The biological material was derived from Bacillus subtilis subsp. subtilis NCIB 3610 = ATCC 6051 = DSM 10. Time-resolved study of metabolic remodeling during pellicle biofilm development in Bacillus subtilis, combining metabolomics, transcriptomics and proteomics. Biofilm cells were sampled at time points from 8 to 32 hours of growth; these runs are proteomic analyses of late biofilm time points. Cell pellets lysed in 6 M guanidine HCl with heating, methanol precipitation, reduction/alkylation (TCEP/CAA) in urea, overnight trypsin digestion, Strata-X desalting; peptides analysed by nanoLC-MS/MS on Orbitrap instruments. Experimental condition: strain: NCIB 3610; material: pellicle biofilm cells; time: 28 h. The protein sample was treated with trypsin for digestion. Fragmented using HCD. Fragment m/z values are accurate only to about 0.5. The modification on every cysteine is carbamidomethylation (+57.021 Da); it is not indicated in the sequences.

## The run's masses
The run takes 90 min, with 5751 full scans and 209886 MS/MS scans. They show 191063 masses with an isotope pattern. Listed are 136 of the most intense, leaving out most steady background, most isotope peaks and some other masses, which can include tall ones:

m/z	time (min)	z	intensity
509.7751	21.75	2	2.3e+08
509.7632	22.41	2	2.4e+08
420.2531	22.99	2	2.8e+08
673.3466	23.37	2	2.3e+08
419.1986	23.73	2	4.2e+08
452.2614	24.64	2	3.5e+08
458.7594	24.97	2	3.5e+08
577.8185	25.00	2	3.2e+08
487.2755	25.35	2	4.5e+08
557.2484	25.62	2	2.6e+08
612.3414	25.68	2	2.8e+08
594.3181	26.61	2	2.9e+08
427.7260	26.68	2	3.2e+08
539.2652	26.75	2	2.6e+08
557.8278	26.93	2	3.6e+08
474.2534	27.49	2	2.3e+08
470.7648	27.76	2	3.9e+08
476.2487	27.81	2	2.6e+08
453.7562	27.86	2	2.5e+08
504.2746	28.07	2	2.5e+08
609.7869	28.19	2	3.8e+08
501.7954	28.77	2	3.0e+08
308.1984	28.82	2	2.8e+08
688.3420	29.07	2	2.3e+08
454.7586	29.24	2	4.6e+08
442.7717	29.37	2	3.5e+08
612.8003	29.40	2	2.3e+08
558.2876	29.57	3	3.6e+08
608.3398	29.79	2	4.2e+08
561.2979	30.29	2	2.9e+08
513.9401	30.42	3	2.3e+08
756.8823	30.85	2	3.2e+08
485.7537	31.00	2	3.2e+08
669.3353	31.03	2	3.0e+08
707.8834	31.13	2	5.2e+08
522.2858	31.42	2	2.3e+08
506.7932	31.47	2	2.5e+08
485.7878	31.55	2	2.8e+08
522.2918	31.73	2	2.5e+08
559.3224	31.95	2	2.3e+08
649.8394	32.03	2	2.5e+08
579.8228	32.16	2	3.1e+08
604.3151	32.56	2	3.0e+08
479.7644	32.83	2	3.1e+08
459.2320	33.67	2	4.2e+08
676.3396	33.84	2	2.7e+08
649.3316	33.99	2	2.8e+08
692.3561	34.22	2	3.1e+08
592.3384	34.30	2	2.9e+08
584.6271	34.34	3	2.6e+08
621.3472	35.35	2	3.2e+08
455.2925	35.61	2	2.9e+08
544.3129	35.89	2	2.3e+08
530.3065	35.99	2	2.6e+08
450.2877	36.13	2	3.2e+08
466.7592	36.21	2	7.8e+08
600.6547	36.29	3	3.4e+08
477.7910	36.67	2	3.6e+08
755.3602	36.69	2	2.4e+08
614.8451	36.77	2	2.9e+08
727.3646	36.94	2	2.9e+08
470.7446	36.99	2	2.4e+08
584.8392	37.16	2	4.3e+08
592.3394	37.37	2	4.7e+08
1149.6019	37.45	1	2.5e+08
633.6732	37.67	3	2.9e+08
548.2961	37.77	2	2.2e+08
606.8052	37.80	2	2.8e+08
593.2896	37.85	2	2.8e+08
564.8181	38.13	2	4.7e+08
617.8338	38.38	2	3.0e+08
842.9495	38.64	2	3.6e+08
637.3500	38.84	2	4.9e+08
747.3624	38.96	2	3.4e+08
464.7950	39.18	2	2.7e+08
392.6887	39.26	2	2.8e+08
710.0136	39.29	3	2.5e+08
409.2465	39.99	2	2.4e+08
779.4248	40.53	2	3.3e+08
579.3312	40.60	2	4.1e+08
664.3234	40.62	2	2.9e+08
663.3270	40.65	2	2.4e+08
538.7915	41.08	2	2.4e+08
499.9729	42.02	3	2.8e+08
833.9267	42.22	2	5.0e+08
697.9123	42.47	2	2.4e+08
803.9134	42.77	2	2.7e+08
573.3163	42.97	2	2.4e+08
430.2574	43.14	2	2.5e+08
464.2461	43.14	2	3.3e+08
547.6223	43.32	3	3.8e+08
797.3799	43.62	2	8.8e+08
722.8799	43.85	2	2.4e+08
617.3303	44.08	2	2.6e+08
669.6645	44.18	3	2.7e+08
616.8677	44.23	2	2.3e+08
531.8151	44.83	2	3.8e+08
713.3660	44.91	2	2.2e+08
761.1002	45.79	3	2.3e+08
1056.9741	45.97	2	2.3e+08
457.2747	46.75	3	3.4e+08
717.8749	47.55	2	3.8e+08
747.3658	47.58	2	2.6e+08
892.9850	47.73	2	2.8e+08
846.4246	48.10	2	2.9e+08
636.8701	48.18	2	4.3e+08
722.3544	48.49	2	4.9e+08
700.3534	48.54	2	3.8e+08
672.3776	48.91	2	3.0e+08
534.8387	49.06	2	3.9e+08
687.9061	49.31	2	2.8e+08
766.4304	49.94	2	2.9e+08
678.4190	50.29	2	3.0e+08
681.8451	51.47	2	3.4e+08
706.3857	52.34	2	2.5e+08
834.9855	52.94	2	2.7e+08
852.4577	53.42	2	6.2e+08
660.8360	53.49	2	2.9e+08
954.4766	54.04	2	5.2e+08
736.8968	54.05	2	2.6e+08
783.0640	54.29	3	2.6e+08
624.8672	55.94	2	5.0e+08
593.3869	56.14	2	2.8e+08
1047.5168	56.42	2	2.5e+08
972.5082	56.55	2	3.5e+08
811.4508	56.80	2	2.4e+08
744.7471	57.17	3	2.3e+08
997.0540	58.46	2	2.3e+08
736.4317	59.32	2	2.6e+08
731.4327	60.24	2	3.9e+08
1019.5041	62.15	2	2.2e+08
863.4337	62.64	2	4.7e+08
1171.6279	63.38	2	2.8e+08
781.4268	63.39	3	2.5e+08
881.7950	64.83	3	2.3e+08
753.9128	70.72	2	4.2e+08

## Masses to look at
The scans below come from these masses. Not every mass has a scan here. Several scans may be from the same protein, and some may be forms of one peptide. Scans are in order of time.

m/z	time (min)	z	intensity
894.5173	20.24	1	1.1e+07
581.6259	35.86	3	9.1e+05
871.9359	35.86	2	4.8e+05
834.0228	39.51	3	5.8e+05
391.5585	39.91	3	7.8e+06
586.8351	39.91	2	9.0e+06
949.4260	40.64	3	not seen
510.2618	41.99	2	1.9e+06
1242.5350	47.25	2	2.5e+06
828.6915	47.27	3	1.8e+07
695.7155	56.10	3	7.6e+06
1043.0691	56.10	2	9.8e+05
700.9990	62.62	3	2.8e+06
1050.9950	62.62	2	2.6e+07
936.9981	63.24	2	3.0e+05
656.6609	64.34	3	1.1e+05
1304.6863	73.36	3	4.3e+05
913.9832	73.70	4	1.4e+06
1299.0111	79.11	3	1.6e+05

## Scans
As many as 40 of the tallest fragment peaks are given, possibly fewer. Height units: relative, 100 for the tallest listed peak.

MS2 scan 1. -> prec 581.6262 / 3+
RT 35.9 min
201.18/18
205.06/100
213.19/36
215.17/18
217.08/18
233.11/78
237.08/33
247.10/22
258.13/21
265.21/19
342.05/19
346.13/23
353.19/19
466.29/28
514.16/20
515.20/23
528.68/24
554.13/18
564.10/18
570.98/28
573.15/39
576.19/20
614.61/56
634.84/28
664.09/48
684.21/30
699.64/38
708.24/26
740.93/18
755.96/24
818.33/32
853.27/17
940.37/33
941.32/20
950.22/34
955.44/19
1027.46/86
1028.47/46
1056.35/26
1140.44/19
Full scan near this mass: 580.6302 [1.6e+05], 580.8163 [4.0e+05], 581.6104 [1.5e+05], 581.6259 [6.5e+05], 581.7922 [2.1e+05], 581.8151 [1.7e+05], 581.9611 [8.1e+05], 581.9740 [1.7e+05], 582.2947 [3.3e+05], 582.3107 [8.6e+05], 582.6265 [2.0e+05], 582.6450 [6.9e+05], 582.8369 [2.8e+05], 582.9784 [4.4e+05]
Labelled peaks: 466.29 -> y3 | 853.27 -> y6 | 940.37 -> y7 | 1027.46 -> y8 | 514.16 -> y8²⁺ | 1140.44 -> y9 | 570.98 -> y9²⁺ | 614.61 -> y10²⁺ | 664.09 -> y11²⁺ | 699.64 -> y12²⁺ | 755.96 -> y13²⁺ | 233.11 -> b2 | 346.13 -> b3 | 215.17 -> b2-H2O | 205.06 -> a2 | 941.32 -> y7+i | 1028.47 -> y8+i
Putative IDs:
#1 TMLAVSLSSEEEYKR (0.99)
From: Ornithine aminotransferase (rocD, P38021)

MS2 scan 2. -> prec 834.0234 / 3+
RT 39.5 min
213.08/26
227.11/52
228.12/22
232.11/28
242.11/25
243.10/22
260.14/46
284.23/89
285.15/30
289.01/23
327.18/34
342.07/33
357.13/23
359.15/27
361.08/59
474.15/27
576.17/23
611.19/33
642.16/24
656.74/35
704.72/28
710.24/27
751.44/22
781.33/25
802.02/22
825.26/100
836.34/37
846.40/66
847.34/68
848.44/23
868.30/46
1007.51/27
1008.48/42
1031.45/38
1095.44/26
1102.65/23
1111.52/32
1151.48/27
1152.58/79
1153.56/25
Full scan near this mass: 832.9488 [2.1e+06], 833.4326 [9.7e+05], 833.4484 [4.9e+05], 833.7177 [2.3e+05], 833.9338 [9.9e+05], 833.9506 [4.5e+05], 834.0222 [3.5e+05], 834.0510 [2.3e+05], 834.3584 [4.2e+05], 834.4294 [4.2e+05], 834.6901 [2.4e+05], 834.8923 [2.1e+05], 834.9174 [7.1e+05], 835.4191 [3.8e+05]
Labelled peaks: 611.19 -> y5 | 710.24 -> y6 | 781.33 -> y7 | 868.30 -> y8 | 1031.45 -> y9 | 213.08 -> b2 | 342.07 -> b3 | 642.16 -> b6 | 656.74 -> b11²⁺ | 1095.44 -> b20²⁺
Putative IDs:
#1 DPEGNEYMDM(+15.99)LSAYSAVNQGHR (0.50)
#2 DPEGNEYM(+15.99)DMLSAYSAVNQGHR (0.40)
The site of the modification is ambiguous.
From: Ornithine aminotransferase (rocD, P38021)

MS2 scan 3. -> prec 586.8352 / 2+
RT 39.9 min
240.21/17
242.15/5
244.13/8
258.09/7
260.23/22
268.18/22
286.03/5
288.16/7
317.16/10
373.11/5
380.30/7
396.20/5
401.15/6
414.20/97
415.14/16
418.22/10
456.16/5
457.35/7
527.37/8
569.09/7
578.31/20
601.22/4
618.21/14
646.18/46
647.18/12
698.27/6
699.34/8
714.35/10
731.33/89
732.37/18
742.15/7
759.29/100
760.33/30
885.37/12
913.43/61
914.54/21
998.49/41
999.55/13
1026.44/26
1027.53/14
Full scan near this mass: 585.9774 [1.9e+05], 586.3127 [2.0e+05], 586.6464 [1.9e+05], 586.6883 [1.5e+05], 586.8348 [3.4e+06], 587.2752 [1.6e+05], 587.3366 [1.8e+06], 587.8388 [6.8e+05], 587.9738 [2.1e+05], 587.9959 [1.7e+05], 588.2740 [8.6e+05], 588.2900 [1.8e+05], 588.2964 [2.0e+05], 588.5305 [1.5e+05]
Labelled peaks: 260.23 -> y2 | 317.16 -> y3 | 414.20 -> y4 | 527.37 -> y5 | 418.22 -> b4 | 258.09 -> b5²⁺ | 646.18 -> b6 | 759.29 -> b7 | 380.30 -> b7²⁺ | 913.43 -> b9 | 457.35 -> b9²⁺ | 1026.44 -> b10 | 242.15 -> y2-H2O | 396.20 -> y4-H2O | 401.15 -> b4-NH3 | 742.15 -> b7-NH3 | 618.21 -> a6 | 885.37 -> a9 | 415.14 -> y4+i | 647.18 -> b6+i | 760.33 -> b7+i | 914.54 -> b9+i | 1027.53 -> b10+i
Putative IDs:
#1 RGFGPMLPGIK (0.99)
From: Ornithine aminotransferase (rocD, P38021)

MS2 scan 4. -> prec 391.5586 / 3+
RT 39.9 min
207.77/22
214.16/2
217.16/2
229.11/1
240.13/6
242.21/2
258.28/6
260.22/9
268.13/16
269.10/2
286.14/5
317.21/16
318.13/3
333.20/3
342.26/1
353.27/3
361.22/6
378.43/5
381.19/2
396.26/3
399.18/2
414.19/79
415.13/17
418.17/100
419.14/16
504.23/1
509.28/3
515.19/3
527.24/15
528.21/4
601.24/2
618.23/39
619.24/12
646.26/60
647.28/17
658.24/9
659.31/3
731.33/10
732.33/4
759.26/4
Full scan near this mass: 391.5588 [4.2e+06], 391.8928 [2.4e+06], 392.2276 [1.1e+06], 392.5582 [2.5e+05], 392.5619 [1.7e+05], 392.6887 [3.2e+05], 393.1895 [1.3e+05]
Same neutral mass as scan 3, at another charge and at about the same time. The peaks in common include scan 3's b4, b5²⁺, b6, b7, y2, y3, y4 and y5.
Labelled peaks: 260.22 -> y2 | 317.21 -> y3 | 414.19 -> y4 | 207.77 -> y4²⁺ | 527.24 -> y5 | 658.24 -> y6 | 378.43 -> y7²⁺ | 361.22 -> b3 | 418.17 -> b4 | 515.19 -> b5 | 258.28 -> b5²⁺ | 646.26 -> b6 | 759.26 -> b7 | 396.26 -> y4-H2O | 333.20 -> a3 | 415.13 -> y4+i | 419.14 -> b4+i | 528.21 -> y5+i | 647.28 -> b6+i | 659.31 -> y6+i
Putative IDs:
#1 RGFGPMLPGIK (0.99)
From: Ornithine aminotransferase (rocD, P38021)

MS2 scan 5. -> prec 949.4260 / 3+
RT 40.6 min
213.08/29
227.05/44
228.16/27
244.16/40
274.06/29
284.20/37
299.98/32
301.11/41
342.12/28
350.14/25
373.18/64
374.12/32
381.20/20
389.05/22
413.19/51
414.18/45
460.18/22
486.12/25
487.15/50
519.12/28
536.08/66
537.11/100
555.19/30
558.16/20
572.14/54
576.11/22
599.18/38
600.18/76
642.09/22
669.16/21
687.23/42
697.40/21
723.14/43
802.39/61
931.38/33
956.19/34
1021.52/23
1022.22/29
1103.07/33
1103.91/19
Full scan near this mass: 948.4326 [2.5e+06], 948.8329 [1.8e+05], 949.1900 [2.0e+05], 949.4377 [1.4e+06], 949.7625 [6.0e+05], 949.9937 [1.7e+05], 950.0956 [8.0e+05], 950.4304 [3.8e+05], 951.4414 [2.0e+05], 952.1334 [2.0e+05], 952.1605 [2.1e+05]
Labelled peaks: 244.16 -> y2 | 381.20 -> y3 | 697.40 -> y12²⁺ | 956.19 -> y17²⁺ | 1021.52 -> y18²⁺ | 1103.07 -> y19²⁺ | 213.08 -> b2 | 342.12 -> b3 | 642.09 -> b6 | 537.11 -> y4 or y9²⁺
Putative IDs:
#1 DPEGNEYMDMLSAYSAVNQGHRHPK (0.90)
From: Ornithine aminotransferase (rocD, P38021)

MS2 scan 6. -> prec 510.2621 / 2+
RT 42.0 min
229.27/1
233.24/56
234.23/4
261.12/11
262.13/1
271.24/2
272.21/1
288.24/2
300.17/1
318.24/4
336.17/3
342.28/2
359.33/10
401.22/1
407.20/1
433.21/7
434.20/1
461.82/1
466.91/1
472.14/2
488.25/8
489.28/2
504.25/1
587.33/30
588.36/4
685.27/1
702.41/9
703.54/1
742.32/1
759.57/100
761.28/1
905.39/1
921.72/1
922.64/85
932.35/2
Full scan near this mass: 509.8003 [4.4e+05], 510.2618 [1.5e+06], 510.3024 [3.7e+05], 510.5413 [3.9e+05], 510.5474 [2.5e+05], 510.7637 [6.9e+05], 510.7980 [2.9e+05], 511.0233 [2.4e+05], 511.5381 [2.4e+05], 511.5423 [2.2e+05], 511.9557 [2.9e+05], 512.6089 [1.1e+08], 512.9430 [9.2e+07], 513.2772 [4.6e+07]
Labelled peaks: 359.33 -> y3 | 488.25 -> y4 | 587.33 -> y5 | 702.41 -> y6 | 759.57 -> y7 | 922.64 -> y8 | 261.12 -> b2 | 318.24 -> b3 | 433.21 -> b4 | 271.24 -> y2-NH3 | 342.28 -> y3-NH3 | 233.24 -> a2 | 434.20 -> b4+i | 489.28 -> y4+i | 588.36 -> y5+i | 703.54 -> y6+i
Putative IDs:
#1 PYGDVEALR (0.99)
From: Ornithine aminotransferase (rocD, P38021)

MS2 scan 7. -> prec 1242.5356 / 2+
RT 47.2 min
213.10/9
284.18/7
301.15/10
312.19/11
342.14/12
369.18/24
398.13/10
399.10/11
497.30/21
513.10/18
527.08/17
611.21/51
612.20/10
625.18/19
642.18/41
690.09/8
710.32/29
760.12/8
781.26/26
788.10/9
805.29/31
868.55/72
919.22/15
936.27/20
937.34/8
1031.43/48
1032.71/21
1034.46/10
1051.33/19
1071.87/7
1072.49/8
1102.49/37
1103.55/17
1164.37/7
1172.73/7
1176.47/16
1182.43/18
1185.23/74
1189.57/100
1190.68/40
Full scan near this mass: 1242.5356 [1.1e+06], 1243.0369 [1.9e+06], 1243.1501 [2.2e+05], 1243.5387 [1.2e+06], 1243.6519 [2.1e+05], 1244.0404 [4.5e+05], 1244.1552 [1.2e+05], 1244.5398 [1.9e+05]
Compared with scan 5, this peptide measures about 362.20 Da lighter. The peaks in common include that scan's b2, b3 and b6.
Labelled peaks: 312.19 -> y2 | 369.18 -> y3 | 497.30 -> y4 | 611.21 -> y5 | 710.32 -> y6 | 781.26 -> y7 | 868.55 -> y8 | 1031.43 -> y9 | 1102.49 -> y10 | 1189.57 -> y11 | 1071.87 -> y19²⁺ | 1185.23 -> y21²⁺ | 213.10 -> b2 | 342.14 -> b3 | 399.10 -> b4 | 513.10 -> b5 | 642.18 -> b6 | 805.29 -> b7 | 936.27 -> b8 | 1051.33 -> b9 | 1182.43 -> b10 | 625.18 -> b6-NH3 | 788.10 -> b7-NH3 | 919.22 -> b8-NH3 | 1164.37 -> b10-H2O | 1034.46 -> y18-H2O²⁺ or b9-NH3 | 612.20 -> y5+i | 937.34 -> b8+i | 1103.55 -> y10+i | 1190.68 -> y11+i
Putative IDs:
#1 DPEGNEYMDMLSAYSAVNQGHR (0.99)
From: Ornithine aminotransferase (rocD, P38021)

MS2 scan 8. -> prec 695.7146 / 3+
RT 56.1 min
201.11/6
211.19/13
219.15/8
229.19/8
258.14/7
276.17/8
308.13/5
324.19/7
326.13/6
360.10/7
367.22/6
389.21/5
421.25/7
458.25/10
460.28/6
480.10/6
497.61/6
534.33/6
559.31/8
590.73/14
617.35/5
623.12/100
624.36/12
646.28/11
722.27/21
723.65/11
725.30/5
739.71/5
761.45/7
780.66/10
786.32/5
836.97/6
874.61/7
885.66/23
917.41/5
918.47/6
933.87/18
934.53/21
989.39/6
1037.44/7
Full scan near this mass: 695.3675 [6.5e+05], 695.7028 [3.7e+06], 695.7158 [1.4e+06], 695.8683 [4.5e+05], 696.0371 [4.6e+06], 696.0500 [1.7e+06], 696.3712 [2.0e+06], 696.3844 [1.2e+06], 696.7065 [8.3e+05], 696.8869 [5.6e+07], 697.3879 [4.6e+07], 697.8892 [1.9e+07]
Labelled peaks: 276.17 -> y2 | 389.21 -> y3 | 460.28 -> y4 | 646.28 -> y5 | 761.45 -> y6 | 874.61 -> y7 | 989.39 -> y8 | 723.65 -> y12²⁺ | 780.66 -> y13²⁺ | 836.97 -> y14²⁺ | 885.66 -> y15²⁺ | 590.73 -> y15³⁺ | 933.87 -> y16²⁺ | 623.12 -> y16³⁺ | 219.15 -> b2 | 258.14 -> y2-H2O | 201.11 -> b2-H2O
Putative IDs:
#1 FAPPLIISKEDLDWAIEK (0.99)
From: Ornithine aminotransferase (rocD, P38021)

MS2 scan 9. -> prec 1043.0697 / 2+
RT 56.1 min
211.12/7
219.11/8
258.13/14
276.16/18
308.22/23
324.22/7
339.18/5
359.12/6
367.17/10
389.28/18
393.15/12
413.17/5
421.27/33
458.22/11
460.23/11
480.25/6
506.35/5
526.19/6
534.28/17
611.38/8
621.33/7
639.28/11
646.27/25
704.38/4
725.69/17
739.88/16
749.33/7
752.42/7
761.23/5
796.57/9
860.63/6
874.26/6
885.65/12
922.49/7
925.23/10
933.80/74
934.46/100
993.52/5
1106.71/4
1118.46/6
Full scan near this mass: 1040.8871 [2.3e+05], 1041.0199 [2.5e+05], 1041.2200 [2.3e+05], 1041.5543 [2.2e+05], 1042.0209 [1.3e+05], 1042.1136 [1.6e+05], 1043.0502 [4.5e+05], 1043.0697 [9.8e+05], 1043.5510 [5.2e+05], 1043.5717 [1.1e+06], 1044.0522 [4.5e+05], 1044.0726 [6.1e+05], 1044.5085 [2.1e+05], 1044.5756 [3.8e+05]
The same neutral mass as scan 8, in a different charge state and at about the same time. The peaks in common include scan 8's b2, y2, y3, y4, y5, y6 and y15²⁺.
Labelled peaks: 276.16 -> y2 | 389.28 -> y3 | 460.23 -> y4 | 646.27 -> y5 | 761.23 -> y6 | 1118.46 -> y9 | 885.65 -> y15²⁺ | 934.46 -> y16²⁺ | 219.11 -> b2 | 413.17 -> b4 | 526.19 -> b5 | 639.28 -> b6 | 752.42 -> b7 | 258.13 -> y2-H2O | 621.33 -> b6-H2O | 611.38 -> a6
Putative IDs:
#1 FAPPLIISKEDLDWAIEK (0.99)
From: Ornithine aminotransferase (rocD, P38021)

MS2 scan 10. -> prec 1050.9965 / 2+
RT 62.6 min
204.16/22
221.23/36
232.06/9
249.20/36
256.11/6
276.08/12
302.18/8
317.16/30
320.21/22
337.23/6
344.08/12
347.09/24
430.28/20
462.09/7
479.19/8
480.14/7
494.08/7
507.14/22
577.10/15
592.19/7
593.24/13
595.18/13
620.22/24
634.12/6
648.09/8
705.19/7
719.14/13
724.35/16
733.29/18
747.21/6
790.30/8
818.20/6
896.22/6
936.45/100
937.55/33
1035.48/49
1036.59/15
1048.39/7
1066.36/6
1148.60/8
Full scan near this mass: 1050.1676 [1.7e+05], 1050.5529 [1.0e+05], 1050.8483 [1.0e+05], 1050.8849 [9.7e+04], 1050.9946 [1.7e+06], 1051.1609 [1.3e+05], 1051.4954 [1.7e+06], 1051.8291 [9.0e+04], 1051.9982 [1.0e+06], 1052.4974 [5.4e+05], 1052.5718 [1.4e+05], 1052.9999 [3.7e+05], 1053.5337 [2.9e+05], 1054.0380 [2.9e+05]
Labelled peaks: 204.16 -> y2 | 317.16 -> y3 | 430.28 -> y4 | 593.24 -> y5 | 724.35 -> y6 | 936.45 -> y8 | 1035.48 -> y9 | 1148.60 -> y10 | 249.20 -> b2 | 320.21 -> b3 | 480.14 -> b4 | 595.18 -> b5 | 896.22 -> b7 | 1066.36 -> b9 | 232.06 -> b2-NH3 | 302.18 -> b3-H2O | 462.09 -> b4-H2O | 577.10 -> b5-H2O | 1048.39 -> b9-H2O | 221.23 -> a2 | 937.55 -> y8+i | 1036.59 -> y9+i
Putative IDs:
#1 TFACDWDGIVPDMYILGK (0.99)
From: Ornithine aminotransferase (rocD, P38021)

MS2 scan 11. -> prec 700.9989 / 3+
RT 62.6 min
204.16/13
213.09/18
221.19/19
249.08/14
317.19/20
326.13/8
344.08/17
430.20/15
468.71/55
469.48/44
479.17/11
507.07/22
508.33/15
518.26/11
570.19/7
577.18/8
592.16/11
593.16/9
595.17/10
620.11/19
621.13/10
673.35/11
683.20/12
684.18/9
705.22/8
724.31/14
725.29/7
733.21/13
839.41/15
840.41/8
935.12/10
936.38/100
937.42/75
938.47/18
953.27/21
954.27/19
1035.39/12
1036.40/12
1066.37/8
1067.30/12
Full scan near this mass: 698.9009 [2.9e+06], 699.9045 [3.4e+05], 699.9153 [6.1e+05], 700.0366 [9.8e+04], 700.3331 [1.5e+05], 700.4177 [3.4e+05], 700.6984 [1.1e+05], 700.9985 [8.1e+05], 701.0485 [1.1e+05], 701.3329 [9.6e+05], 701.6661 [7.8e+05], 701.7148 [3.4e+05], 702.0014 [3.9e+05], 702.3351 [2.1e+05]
Same neutral mass as scan 10, in a different charge state and at about the same time. Shared peaks include that scan's b5, b9, y2, y3, y4, y6, y8 and y9.
Labelled peaks: 204.16 -> y2 | 317.19 -> y3 | 430.20 -> y4 | 724.31 -> y6 | 839.41 -> y7 | 936.38 -> y8 | 468.71 -> y8²⁺ | 1035.39 -> y9 | 518.26 -> y9²⁺ | 249.08 -> b2 | 595.17 -> b5 | 953.27 -> b8 | 1066.37 -> b9 | 577.18 -> b5-H2O | 725.29 -> y6+i | 840.41 -> y7+i | 937.42 -> y8+i
Putative IDs:
#1 TFACDWDGIVPDMYILGK (0.99)
From: Ornithine aminotransferase (rocD, P38021)

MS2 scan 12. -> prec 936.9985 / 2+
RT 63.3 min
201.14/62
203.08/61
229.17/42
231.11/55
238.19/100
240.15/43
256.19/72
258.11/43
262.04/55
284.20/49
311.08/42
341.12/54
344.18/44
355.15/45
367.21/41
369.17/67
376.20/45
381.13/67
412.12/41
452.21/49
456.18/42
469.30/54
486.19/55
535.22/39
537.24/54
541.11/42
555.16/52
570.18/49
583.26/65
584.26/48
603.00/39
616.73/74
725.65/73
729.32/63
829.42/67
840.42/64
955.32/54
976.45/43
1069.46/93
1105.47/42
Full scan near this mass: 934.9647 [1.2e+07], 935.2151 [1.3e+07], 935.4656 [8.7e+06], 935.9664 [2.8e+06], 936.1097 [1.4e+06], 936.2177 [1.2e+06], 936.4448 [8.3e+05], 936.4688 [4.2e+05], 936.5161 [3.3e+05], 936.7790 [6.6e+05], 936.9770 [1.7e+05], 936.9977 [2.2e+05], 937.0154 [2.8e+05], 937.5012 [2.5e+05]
Labelled peaks: 376.20 -> y3 | 829.42 -> y7 | 976.45 -> y8 | 1105.47 -> y9 | 284.20 -> b3 | 355.15 -> b4 | 469.30 -> b5 | 452.21 -> b5-NH3 | 256.19 -> a3
Putative IDs:
#1 GLLANLWEFPNLETQK (0.90)
From: Adenine DNA glycosylase (mutY, O31584)

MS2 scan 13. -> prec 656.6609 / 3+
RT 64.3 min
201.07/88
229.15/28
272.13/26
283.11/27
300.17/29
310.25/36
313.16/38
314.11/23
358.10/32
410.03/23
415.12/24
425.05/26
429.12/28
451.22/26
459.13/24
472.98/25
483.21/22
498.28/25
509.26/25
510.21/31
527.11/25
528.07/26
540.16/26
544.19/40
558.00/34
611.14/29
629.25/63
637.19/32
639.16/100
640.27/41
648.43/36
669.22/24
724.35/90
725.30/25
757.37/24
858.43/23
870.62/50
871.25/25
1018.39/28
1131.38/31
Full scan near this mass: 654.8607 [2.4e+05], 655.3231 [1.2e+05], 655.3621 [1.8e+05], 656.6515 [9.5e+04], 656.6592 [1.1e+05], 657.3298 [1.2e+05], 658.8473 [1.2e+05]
Labelled peaks: 451.22 -> y3 | 637.19 -> y4 | 724.35 -> y5 | 669.22 -> y10²⁺ | 870.62 -> y13²⁺ | 229.15 -> b2 | 1018.39 -> b8 | 510.21 -> b8²⁺ | 1131.38 -> b9 | 201.07 -> a2 | 725.30 -> y5+i
Putative IDs:
#1 DIQQFRDDLISWFER (0.80)
From: Adenine DNA glycosylase (mutY, O31584), if the peptide is right

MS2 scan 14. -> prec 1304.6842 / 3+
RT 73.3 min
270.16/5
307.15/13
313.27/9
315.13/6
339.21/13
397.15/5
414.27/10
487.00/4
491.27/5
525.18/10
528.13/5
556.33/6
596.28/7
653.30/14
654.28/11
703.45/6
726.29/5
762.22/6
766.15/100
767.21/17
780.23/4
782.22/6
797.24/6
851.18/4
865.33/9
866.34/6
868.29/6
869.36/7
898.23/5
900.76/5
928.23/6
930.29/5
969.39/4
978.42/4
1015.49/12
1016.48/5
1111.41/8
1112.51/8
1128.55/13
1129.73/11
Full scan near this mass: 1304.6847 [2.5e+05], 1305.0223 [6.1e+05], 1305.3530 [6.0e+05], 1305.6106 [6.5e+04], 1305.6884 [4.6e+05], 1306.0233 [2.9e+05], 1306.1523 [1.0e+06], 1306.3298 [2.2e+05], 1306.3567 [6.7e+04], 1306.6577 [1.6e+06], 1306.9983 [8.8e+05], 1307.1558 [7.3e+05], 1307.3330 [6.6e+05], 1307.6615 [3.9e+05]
Labelled peaks: 307.15 -> y2 | 491.27 -> y4 | 762.22 -> y7 | 766.15 -> y14²⁺ | 313.27 -> b3 | 414.27 -> b4 | 726.29 -> b7 | 797.24 -> b8 | 868.29 -> b9 | 1015.49 -> b10 | 1128.55 -> b11 | 397.15 -> b4-NH3 | 1111.41 -> b11-NH3 | 1016.48 -> b10+i | 1129.73 -> b11+i
Putative IDs:
#1 QAITPNTAAFLFEPIQGEAGIVIPPEGFLQEAAAICK (0.90)
From: Ornithine aminotransferase (rocD, P38021)

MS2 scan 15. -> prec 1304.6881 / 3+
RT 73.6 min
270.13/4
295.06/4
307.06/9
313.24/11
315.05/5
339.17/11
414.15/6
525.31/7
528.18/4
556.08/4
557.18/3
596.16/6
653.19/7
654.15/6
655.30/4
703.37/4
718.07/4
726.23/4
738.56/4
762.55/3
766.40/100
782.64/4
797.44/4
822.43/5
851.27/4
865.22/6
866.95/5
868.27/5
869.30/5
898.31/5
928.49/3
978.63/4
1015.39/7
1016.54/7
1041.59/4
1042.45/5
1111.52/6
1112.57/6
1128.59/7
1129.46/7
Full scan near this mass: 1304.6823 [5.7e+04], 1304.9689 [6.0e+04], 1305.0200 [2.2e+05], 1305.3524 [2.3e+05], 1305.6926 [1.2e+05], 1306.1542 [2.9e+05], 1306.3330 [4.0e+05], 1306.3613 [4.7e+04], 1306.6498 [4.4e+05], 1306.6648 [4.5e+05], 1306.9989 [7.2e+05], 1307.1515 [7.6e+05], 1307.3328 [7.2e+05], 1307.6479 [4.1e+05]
Same precursor as scan 14 and at about the same time. Recurring here: that scan's b3, b4, b7, b8, b9, b10, b11 and y2.
Labelled peaks: 307.06 -> y2 | 822.43 -> y15²⁺ | 928.49 -> y17²⁺ | 313.24 -> b3 | 414.15 -> b4 | 726.23 -> b7 | 797.44 -> b8 | 868.27 -> b9 | 1015.39 -> b10 | 1128.59 -> b11 | 295.06 -> b3-H2O | 851.27 -> b9-NH3 | 1111.52 -> b11-NH3
Putative IDs:
#1 QAITPNTAAFLFEPIQGEAGIVIPPEGFLQEAAAICK (0.90)
From: Ornithine aminotransferase (rocD, P38021)

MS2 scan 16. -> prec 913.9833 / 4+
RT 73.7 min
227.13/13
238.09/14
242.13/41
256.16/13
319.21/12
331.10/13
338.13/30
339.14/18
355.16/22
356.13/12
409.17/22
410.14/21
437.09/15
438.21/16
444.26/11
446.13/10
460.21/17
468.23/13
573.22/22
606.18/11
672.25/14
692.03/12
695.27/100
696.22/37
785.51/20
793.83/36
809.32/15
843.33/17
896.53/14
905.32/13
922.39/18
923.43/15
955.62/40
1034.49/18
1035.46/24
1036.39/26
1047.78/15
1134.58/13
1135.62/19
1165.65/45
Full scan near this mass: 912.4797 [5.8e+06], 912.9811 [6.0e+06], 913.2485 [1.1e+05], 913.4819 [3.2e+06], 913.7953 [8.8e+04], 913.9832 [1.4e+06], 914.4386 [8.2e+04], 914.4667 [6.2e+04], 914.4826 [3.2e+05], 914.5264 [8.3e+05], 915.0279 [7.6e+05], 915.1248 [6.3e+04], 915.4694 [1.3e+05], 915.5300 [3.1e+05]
Labelled peaks: nothing assigned
Putative IDs: unassigned

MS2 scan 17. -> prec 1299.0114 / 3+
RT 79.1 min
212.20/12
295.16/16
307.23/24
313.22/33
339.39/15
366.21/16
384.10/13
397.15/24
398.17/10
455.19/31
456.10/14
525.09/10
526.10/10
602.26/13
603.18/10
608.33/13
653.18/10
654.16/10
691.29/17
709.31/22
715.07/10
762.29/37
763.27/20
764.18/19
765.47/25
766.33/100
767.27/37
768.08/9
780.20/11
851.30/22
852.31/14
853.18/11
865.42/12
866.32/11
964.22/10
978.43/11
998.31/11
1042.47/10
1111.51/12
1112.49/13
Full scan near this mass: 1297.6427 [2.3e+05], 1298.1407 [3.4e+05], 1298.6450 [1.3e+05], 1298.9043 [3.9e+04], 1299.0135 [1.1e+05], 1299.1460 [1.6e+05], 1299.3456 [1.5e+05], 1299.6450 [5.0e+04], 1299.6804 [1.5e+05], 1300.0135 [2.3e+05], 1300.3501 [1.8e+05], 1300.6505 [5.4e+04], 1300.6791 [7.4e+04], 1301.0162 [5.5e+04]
Compared with scan 14, this peptide measures about 17.02 Da lighter. Recurring here: that scan's y2, y7 and y14²⁺. Shifted by that mass: scan 14's b4 to 397.15, b7 to 709.31, b8 to 780.20, b9 to 851.30, b10 to 998.31.
Labelled peaks: 307.23 -> y2 | 762.29 -> y7 | 766.33 -> y14²⁺ | 397.15 -> b4 | 608.33 -> b6 | 709.31 -> b7 | 780.20 -> b8 | 851.30 -> b9 | 998.31 -> b10 | 1111.51 -> b11 | 691.29 -> b7-H2O | 852.31 -> b9+i
Putative IDs:
#1 (-17.03)-QAITPNTAAFLFEPIQGEAGIVIPPEGFLQEAAAICK (0.90)
From: Ornithine aminotransferase (rocD, P38021)

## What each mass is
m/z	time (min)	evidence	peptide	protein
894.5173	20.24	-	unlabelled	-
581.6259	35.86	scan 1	TMLAVSLSSEEEYKR	rocD
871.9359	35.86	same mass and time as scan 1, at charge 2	TMLAVSLSSEEEYKR	rocD
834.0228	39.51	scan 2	DPEGNEYMDM(+15.99)LSAYSAVNQGHR (site uncertain)	rocD
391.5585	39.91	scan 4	RGFGPMLPGIK	rocD
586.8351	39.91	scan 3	RGFGPMLPGIK	rocD
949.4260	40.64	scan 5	DPEGNEYMDMLSAYSAVNQGHRHPK	rocD
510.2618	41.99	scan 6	PYGDVEALR	rocD
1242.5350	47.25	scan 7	DPEGNEYMDMLSAYSAVNQGHR	rocD
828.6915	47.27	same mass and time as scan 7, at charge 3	DPEGNEYMDMLSAYSAVNQGHR	rocD
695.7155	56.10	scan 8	FAPPLIISKEDLDWAIEK	rocD
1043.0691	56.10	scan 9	FAPPLIISKEDLDWAIEK	rocD
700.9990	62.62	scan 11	TFACDWDGIVPDMYILGK	rocD
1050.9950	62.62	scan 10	TFACDWDGIVPDMYILGK	rocD
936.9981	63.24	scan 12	GLLANLWEFPNLETQK	mutY
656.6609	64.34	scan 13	DIQQFRDDLISWFER (uncertain)	mutY, if the peptide is right
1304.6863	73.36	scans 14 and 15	QAITPNTAAFLFEPIQGEAGIVIPPEGFLQEAAAICK	rocD
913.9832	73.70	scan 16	unlabelled	-
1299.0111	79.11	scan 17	(-17.03)-QAITPNTAAFLFEPIQGEAGIVIPPEGFLQEAAAICK	rocD

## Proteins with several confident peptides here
- Scans 1, 2, 3, 4, 5, 6, 7, 8, 9, 10, 11, 14, 15 and 17: 8 peptides of Ornithine aminotransferase (rocD, P38021). These scans cover residues 39-63, 148-172, 175-220, 241-258 and 376-393 of its 401 residues.